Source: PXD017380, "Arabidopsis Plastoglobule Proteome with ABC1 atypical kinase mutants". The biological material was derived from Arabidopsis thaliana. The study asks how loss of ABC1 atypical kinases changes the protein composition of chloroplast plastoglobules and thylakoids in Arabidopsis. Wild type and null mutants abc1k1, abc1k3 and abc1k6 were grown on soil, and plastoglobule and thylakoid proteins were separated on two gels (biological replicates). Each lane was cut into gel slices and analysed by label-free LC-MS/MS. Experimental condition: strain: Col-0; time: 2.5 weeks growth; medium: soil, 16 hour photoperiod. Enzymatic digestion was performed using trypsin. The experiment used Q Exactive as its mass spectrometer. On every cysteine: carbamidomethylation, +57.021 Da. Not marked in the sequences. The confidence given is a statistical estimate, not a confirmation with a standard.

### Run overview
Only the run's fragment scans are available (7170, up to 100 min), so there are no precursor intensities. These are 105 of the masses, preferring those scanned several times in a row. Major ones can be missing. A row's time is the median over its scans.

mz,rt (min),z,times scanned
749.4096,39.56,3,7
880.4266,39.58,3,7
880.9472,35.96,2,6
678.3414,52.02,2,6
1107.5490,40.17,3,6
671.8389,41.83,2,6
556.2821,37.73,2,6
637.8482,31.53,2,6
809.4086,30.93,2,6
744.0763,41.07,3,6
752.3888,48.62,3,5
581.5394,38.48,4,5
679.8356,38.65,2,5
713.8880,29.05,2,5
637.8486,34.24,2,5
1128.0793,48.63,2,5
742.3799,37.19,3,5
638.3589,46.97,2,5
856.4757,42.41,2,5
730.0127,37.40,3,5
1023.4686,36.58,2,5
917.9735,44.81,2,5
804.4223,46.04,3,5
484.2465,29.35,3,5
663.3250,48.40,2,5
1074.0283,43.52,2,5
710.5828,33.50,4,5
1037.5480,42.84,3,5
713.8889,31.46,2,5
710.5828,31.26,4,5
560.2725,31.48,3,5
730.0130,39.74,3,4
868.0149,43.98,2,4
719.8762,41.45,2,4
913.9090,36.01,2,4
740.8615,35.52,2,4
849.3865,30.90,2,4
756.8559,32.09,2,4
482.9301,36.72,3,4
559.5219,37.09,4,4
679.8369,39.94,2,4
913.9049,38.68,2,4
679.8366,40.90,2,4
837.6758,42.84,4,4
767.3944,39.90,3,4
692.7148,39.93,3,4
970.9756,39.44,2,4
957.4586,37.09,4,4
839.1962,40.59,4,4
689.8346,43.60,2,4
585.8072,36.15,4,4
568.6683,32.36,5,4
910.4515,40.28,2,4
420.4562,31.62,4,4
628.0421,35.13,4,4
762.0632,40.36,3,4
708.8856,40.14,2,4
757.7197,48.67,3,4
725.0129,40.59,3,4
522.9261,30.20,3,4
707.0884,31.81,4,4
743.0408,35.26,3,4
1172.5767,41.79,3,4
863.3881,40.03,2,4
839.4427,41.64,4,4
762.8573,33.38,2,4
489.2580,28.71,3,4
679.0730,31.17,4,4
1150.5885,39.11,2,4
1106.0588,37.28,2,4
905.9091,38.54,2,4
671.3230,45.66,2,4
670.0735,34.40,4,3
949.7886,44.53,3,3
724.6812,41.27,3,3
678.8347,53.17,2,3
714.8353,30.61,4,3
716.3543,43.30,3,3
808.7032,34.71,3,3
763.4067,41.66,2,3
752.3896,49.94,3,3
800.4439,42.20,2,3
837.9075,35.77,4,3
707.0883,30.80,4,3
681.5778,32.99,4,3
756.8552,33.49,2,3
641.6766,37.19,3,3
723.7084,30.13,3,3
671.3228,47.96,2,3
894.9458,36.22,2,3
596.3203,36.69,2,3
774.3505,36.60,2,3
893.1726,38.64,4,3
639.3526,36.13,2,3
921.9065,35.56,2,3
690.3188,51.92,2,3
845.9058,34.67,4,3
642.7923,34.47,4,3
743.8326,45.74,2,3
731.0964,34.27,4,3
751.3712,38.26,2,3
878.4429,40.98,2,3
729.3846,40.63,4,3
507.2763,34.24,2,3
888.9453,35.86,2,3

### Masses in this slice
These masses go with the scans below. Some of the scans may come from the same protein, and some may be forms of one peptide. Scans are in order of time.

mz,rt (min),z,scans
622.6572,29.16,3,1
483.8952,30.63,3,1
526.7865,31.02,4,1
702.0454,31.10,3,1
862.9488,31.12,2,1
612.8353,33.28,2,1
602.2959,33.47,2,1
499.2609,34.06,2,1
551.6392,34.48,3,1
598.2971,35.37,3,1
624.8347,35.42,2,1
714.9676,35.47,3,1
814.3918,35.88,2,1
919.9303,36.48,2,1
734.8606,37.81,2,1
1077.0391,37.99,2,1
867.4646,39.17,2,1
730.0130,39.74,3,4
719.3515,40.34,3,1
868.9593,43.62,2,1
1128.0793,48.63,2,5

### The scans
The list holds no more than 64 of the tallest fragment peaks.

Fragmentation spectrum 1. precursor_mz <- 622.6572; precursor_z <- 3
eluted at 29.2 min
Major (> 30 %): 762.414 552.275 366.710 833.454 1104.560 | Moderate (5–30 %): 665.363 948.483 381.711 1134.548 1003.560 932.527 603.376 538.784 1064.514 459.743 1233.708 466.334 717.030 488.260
Identified fragments:
552.275  y4
665.363  y5
762.414  y6
381.711  y6^2+
948.483  y8
1134.548  y10
603.376  b5
366.710  b6^2+
459.743  b8^2+
488.260  b9^2+
1104.560  b10
Suggested sequence: IRPVHEADGEPLFETR
Match confidence: 0.90
From: Cellulose synthase-like protein E1 (CSLE1, Q8VZK9)

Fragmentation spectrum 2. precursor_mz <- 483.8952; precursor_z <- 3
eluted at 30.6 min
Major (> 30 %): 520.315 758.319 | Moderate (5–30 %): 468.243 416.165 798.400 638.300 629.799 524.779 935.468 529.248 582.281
Identified fragments:
520.315  y4
798.400  y6
935.468  y7
468.243  y7^2+
524.779  y8^2+
582.281  y9^2+
Suggested sequence: GDNDLHYDPYIK
Match confidence: 0.90
From: Acetyl-coenzyme A carboxylase carboxyl transferase subunit beta, chloroplastic (accD, P56765)

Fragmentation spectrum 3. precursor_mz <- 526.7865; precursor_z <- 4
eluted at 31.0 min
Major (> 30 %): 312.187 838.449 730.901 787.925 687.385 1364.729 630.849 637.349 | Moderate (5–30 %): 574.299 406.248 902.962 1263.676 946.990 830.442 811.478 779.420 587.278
Identified fragments:
637.349  y5
574.299  y9^2+
630.849  y10^2+
687.385  y11^2+
730.901  y12^2+
787.925  y13^2+
838.449  y14^2+
902.962  y15^2+
779.420  y13-NH3^2+
830.442  b15-H2O^2+
Suggested sequence: VLSETNSLLRPQEPLDHR
Match confidence: 0.90
From: Translocase of chloroplast 159, chloroplastic (TOC159, O81283)

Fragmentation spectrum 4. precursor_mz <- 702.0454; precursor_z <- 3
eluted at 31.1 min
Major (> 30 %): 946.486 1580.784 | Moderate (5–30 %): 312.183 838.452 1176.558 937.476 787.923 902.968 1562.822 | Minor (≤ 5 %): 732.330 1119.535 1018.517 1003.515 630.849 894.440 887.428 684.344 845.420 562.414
The same neutral mass as scan 3, in a different charge state and at about the same time. Recurring here: scan 3's y10^2+, y13^2+, y14^2+ and y15^2+.
Identified fragments:
312.183  y2
894.440  y7
630.849  y10^2+
787.923  y13^2+
838.452  y14^2+
902.968  y15^2+
946.486  y16^2+
937.476  y16-H2O^2+
Suggested sequence: VLSETNSLLRPQEPLDHR
Match confidence: 0.90
From: Translocase of chloroplast 159, chloroplastic (TOC159, O81283)

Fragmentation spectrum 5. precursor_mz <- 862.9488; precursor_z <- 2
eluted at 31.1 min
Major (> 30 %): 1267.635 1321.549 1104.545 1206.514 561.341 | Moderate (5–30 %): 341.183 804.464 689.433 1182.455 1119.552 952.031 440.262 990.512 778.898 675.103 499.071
Identified fragments:
561.341  y5
689.433  y6
804.464  y7
1267.635  y11
341.183  b4-H2O
Suggested sequence: AVSTVYNGEDKPGFLK
Match confidence: 0.90
From: Rhodanese-like domain-containing protein 4, chloroplastic (STR4, Q9M158)

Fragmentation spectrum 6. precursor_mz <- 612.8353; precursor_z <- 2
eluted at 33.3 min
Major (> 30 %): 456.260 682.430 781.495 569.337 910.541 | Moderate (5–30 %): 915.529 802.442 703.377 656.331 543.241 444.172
Identified fragments:
456.260  y4
569.337  y5
682.430  y6
781.495  y7
910.541  y8
444.172  b5
543.241  b6
656.331  b7
Suggested sequence: GDAAEVLLPPSR
Match confidence: 0.90
From: Magnesium-chelatase subunit ChlD, chloroplastic (CHLD, Q9SJE1)

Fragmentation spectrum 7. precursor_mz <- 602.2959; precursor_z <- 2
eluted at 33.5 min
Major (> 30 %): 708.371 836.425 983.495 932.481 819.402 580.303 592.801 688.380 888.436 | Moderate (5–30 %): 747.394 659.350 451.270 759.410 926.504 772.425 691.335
Identified fragments:
451.270  y3
580.303  y4
708.371  y5
836.425  y6
983.495  y7
691.335  y5-NH3
819.402  y6-NH3
Suggested sequence: GYFQQEIYR
Match confidence: 0.99
From: Photosystem II CP47 reaction center protein (psbB, P56777)

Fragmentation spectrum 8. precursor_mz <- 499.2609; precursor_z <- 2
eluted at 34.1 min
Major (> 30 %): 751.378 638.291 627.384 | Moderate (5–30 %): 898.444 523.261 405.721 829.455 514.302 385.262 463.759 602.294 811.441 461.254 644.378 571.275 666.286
Identified fragments:
523.261  y4
638.291  y5
751.378  y6
898.444  y7
Suggested sequence: VFIDNFSR
Match confidence: 0.99
From: Nuclear pore complex protein GP210 (GB210, F4KHD8)

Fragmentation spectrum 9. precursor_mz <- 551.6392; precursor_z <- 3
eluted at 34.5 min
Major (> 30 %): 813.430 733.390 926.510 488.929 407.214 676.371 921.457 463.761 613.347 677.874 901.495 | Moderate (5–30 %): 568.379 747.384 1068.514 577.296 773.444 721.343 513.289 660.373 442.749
Identified fragments:
577.296  y5
676.371  y6
813.430  y7
407.214  y7^2+
926.510  y8
463.761  y8^2+
513.289  y9^2+
613.347  y11^2+
677.874  y12^2+
733.390  y13-NH3^2+
Suggested sequence: AVQESLVLHVDSLSR
Match confidence: 0.99
From: Serine/arginine-rich splicing factor SR45 (SR45, Q9SEE9)

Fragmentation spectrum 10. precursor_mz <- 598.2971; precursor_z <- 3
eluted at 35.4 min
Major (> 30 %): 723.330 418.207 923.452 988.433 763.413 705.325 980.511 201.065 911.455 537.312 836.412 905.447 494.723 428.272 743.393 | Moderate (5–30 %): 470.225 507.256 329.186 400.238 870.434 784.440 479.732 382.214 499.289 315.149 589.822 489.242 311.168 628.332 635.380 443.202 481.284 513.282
Identified fragments:
507.256  y4
723.330  y6
836.412  y7
923.452  y8
499.289  b6
628.332  b7
870.434  b9
418.207  y3-H2O
705.325  y6-H2O
905.447  y8-H2O
481.284  b6-H2O
Suggested sequence: VSAGLAENQSLSEAW(+31.99)AK
Match confidence: 0.35
From: Photosystem II CP47 reaction center protein (psbB, P56777), if the peptide is right

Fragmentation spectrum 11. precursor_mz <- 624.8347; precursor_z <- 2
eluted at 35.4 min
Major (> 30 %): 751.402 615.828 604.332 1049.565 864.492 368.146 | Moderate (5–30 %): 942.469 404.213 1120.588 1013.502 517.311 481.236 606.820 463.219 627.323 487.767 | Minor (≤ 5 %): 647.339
Identified fragments:
404.213  y4
604.332  y6
751.402  y7
864.492  y8
1049.565  y10
1120.588  y11
487.767  y9-H2O^2+
481.236  b5-NH3
627.323  b6-H2O
942.469  b9-H2O
1013.502  b10-H2O
615.828  prec-H2O^2+
463.219  int FSLD
Suggested sequence: QAGQLFSLDAAK
Match confidence: 0.99
From: Translocase of chloroplast 159, chloroplastic (TOC159, O81283)

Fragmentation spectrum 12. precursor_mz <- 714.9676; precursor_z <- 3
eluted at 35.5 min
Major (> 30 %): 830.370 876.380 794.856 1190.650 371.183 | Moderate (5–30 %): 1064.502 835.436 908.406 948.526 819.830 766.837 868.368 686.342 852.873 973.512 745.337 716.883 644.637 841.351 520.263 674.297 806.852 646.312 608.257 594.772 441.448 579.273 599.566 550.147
Identified fragments: nothing assigned
Suggested sequence: unassigned

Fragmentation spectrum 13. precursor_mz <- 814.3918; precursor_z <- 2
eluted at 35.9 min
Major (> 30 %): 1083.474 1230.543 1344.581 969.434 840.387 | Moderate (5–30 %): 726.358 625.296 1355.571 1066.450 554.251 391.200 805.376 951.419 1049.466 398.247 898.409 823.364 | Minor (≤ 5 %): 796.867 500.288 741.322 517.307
Identified fragments:
391.200  y3
554.251  y4
625.296  y5
840.387  y7
969.434  y8
1083.474  y9
1230.543  y10
1344.581  y11
398.247  b4
823.364  y7-NH3
951.419  y8-H2O
1066.450  y9-NH3
805.376  prec-H2O^2+
Suggested sequence: LGLNFNENTAYTDR
Match confidence: 0.99
From: P-loop containing nucleoside triphosphate hydrolases superfamily protein (EMB2765, Q8L5Y4)

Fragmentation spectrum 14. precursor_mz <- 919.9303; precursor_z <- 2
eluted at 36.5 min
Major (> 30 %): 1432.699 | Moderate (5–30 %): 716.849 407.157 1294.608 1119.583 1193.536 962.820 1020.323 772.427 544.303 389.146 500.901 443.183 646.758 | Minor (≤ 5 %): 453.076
Identified fragments:
544.303  y5
772.427  y7
1119.583  y10
1432.699  y13
716.849  y13^2+
407.157  b3
389.146  b3-H2O
Suggested sequence: NYEPSEEAFDINSVPK
Match confidence: 0.90
From: Coatomer subunit gamma (At4g34450, Q0WW26)

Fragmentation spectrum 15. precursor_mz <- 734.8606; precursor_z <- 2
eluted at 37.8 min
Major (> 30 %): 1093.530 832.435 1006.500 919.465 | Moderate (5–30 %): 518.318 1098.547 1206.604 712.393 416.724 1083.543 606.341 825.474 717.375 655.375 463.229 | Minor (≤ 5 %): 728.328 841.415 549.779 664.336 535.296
Identified fragments:
535.296  y4
606.341  y5
832.435  y7
416.724  y7^2+
919.465  y8
1006.500  y9
1093.530  y10
1206.604  y11
717.375  y6-H2O
Suggested sequence: FDLSSSPEANFVR
Match confidence: 0.99
From: P-loop containing nucleoside triphosphate hydrolases superfamily protein (EMB2765, Q8L5Y4)

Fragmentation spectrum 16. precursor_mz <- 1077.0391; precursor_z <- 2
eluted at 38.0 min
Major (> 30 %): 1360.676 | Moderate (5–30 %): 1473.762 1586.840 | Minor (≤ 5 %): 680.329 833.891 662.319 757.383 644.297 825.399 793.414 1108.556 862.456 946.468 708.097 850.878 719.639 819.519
Identified fragments:
1360.676  y13
1473.762  y14
1586.840  y15
680.329  b6
793.414  b7
662.319  b6-H2O
Suggested sequence: SQYSTLLPQGSESTLTDAVR
Match confidence: 0.60
From: Nuclear pore complex protein GP210 (GB210, F4KHD8), if the peptide is right

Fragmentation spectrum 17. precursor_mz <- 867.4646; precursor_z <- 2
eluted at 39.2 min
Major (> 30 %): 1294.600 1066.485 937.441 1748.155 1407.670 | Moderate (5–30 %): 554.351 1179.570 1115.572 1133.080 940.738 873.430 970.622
Identified fragments:
937.441  y9
1066.485  y10
1179.570  y11
1294.600  y12
1407.670  y13
554.351  b5
1115.572  y11-CH4SO
Suggested sequence: LLVLDIEGNNM(+15.99)ALSSK at M+1
Match confidence: 0.90
From: rRNA biogenesis protein RRP5 (RRP5, F4J8K6)

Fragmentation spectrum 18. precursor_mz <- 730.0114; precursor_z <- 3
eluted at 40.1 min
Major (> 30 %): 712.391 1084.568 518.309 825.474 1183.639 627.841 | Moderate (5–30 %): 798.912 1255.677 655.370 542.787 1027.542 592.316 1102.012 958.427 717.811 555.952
Identified fragments:
518.309  y4
655.370  y5
712.391  y6
825.474  y7
1027.542  y8
1084.568  y9
542.787  y9^2+
1183.639  y10
592.316  y10^2+
627.841  y11^2+
798.912  y15^2+
Suggested sequence: AGSM(+15.99)DNGDGIAVGW(+15.99)LGHPVFR
Match confidence: 0.40
From: Photosystem II CP47 reaction center protein (psbB, P56777), if the peptide is right

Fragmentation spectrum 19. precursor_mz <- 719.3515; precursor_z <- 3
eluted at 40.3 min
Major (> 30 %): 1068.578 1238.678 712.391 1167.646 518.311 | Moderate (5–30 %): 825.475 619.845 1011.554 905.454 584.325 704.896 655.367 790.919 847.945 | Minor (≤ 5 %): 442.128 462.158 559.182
Identified fragments:
518.311  y4
655.367  y5
712.391  y6
825.475  y7
1011.554  y8
1068.578  y9
1167.646  y10
584.325  y10^2+
1238.678  y11
619.845  y11^2+
704.896  y13^2+
790.919  y15^2+
847.945  y16^2+
905.454  y17^2+
559.182  b6-NH3
Suggested sequence: AGSMDNGDGIAVGWLGHPVFR
Match confidence: 0.99
From: Photosystem II CP47 reaction center protein (psbB, P56777)

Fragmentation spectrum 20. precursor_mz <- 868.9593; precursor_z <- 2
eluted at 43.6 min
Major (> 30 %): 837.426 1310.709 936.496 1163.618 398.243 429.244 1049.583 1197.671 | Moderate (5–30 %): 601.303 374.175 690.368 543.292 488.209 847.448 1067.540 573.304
Identified fragments:
429.244  y4
543.292  y5
690.368  y6
837.426  y7
936.496  y8
1049.583  y9
1163.618  y10
1310.709  y11
374.175  int PEF
601.303  int PEFNL
Suggested sequence: VTPEFNLVFFNPNAK
Match confidence: 0.99
From: Nuclear pore complex protein GP210 (GB210, F4KHD8)

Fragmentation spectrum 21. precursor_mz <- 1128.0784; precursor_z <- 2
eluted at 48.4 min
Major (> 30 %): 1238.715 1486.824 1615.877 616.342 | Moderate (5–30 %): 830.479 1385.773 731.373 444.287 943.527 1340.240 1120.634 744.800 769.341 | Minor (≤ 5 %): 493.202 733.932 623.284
Identified fragments:
444.287  y4
616.342  y6
731.373  y7
943.527  y9
1238.715  y12
1385.773  y13
1486.824  y14
1615.877  y15
Suggested sequence: M(+15.99)PTFFETFPVVLVDGDGIVR
Match confidence: 0.90
From: Photosystem II CP47 reaction center protein (psbB, P56777)

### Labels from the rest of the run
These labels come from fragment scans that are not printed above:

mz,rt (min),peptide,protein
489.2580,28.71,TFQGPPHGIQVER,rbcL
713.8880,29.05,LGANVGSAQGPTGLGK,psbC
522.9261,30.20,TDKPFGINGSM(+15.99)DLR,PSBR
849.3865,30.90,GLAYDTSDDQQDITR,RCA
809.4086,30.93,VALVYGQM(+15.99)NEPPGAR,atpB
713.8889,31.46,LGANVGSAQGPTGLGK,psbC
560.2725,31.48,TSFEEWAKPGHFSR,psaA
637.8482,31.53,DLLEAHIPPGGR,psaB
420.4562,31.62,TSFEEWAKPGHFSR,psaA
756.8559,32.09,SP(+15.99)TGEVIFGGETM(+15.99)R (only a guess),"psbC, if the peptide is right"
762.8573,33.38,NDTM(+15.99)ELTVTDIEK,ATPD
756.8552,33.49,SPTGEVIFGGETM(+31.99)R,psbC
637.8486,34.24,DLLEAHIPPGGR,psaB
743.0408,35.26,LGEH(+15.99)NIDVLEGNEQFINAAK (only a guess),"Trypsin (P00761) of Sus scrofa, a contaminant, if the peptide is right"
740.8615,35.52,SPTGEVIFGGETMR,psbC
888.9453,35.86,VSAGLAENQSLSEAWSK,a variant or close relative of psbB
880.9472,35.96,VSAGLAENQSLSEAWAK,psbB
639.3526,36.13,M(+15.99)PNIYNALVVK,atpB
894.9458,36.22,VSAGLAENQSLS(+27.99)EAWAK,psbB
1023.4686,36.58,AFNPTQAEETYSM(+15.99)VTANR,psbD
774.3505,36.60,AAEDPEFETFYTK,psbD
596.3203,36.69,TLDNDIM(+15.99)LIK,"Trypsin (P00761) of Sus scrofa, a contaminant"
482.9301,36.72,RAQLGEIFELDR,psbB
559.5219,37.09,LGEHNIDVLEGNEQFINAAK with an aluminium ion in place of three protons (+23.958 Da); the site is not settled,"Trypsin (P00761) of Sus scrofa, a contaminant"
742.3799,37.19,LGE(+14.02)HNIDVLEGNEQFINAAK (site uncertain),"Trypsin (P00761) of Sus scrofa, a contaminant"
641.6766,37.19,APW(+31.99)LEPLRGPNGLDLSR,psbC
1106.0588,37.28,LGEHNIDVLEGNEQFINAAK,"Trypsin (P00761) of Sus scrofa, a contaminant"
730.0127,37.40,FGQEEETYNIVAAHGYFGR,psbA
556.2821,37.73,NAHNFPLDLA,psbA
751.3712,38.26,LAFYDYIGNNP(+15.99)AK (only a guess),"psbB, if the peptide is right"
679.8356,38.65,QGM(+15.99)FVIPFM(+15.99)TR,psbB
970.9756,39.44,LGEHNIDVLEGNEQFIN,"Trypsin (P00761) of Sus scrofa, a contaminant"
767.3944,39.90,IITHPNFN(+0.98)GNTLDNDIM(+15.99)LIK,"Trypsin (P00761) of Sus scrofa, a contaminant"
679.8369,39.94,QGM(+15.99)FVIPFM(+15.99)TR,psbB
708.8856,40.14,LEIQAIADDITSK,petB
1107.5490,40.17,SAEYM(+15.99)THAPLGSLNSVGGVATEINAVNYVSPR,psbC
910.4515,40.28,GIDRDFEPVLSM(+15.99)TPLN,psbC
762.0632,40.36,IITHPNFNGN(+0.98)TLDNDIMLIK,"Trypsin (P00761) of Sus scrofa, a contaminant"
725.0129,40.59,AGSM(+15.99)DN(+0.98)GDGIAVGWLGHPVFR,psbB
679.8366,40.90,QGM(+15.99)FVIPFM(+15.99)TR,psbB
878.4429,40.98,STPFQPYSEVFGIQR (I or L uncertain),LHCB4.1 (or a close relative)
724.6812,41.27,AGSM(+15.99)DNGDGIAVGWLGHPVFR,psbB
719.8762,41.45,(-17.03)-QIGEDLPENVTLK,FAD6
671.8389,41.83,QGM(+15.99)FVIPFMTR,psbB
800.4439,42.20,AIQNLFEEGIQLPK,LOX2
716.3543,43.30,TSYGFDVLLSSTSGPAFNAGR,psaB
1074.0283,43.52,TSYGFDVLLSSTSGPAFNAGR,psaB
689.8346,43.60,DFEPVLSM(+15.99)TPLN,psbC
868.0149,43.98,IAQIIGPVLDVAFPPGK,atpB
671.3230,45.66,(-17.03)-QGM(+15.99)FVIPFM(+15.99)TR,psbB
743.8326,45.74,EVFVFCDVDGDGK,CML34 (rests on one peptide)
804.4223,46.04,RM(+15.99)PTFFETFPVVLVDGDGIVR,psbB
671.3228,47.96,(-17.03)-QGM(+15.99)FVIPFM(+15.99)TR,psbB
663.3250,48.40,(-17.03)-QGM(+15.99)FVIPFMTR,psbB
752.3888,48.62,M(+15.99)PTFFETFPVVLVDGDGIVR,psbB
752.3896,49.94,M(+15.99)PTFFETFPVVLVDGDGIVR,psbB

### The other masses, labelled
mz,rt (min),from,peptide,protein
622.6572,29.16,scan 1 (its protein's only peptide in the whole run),IRPVHEADGEPLFETR,CSLE1 (rests on one peptide)
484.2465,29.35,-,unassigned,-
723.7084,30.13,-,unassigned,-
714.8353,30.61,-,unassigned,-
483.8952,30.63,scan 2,GDNDLHYDPYIK,accD
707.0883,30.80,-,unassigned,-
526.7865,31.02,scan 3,VLSETNSLLRPQEPLDHR,TOC159
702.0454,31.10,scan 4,VLSETNSLLRPQEPLDHR,TOC159
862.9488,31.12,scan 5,AVSTVYNGEDKPGFLK,STR4
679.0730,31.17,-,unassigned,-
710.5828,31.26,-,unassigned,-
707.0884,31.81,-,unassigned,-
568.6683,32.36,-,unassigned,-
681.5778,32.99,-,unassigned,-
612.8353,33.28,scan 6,GDAAEVLLPPSR,CHLD
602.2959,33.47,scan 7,GYFQQEIYR,psbB
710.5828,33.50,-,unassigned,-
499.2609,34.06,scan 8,VFIDNFSR,GB210
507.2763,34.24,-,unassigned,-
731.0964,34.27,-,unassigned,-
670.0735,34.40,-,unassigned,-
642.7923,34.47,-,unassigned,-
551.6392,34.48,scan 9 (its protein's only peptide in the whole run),AVQESLVLHVDSLSR,SR45 (rests on one peptide)
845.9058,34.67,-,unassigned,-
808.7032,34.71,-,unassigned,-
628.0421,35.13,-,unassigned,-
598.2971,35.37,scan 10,VSAGLAENQSLSEAW(+31.99)AK (only a guess),"psbB, if the peptide is right"
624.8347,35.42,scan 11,QAGQLFSLDAAK,TOC159
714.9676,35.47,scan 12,unassigned,-
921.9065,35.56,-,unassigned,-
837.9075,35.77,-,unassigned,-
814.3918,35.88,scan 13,LGLNFNENTAYTDR,P-loop containing nucleoside triphosphate hydrolases superfamily protein (Q8L5Y4)
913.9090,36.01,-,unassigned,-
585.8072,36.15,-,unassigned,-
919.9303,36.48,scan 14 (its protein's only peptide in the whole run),NYEPSEEAFDINSVPK,At4g34450 (rests on one peptide)
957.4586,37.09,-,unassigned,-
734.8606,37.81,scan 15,FDLSSSPEANFVR,P-loop containing nucleoside triphosphate hydrolases superfamily protein (Q8L5Y4)
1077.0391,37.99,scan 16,SQYSTLLPQGSESTLTDAVR (uncertain),"GB210, if the peptide is right"
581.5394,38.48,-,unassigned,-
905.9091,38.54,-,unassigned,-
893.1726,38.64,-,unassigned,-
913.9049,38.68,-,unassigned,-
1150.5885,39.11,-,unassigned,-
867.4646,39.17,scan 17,LLVLDIEGNNM(+15.99)ALSSK at M+1,RRP5
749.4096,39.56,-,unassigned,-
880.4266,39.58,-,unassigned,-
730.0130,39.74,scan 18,AGSM(+15.99)DNGDGIAVGW(+15.99)LGHPVFR (only a guess),"psbB, if the peptide is right"
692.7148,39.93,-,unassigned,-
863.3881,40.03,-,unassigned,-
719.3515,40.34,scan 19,AGSMDNGDGIAVGWLGHPVFR,psbB
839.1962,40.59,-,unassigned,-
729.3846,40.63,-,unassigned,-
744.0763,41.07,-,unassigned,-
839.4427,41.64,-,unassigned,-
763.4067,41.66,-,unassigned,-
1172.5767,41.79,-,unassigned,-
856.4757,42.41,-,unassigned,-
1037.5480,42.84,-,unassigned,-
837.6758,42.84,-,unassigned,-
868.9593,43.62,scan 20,VTPEFNLVFFNPNAK,GB210
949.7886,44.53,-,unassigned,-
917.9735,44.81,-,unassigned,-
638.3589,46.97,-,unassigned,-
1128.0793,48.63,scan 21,M(+15.99)PTFFETFPVVLVDGDGIVR,psbB
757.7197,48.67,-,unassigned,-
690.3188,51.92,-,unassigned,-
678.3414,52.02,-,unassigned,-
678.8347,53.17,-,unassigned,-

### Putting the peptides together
- Scans 3, 4 and 11: 2 peptides of Translocase of chloroplast 159, chloroplastic (TOC159, O81283). These scans cover residues 827-838 and 1069-1086 of its 1503 residues.
- Scans 7, 19 and 21: 3 peptides of Photosystem II CP47 reaction center protein (psbB, P56777). These scans cover residues 278-286, 327-347 and 359-378 of its 508 residues. Scans 10 and 18 may belong here too.
- Scans 8 and 20: 2 peptides of Nuclear pore complex protein GP210 (GB210, F4KHD8). These scans cover residues 113-120 and 951-965 of its 1923 residues. Scan 16 may belong here too.
- Scans 13 and 15: 2 peptides of P-loop containing nucleoside triphosphate hydrolases superfamily protein (EMB2765, Q8L5Y4). These scans cover residues 250-262 and 1391-1404 of its 1509 residues.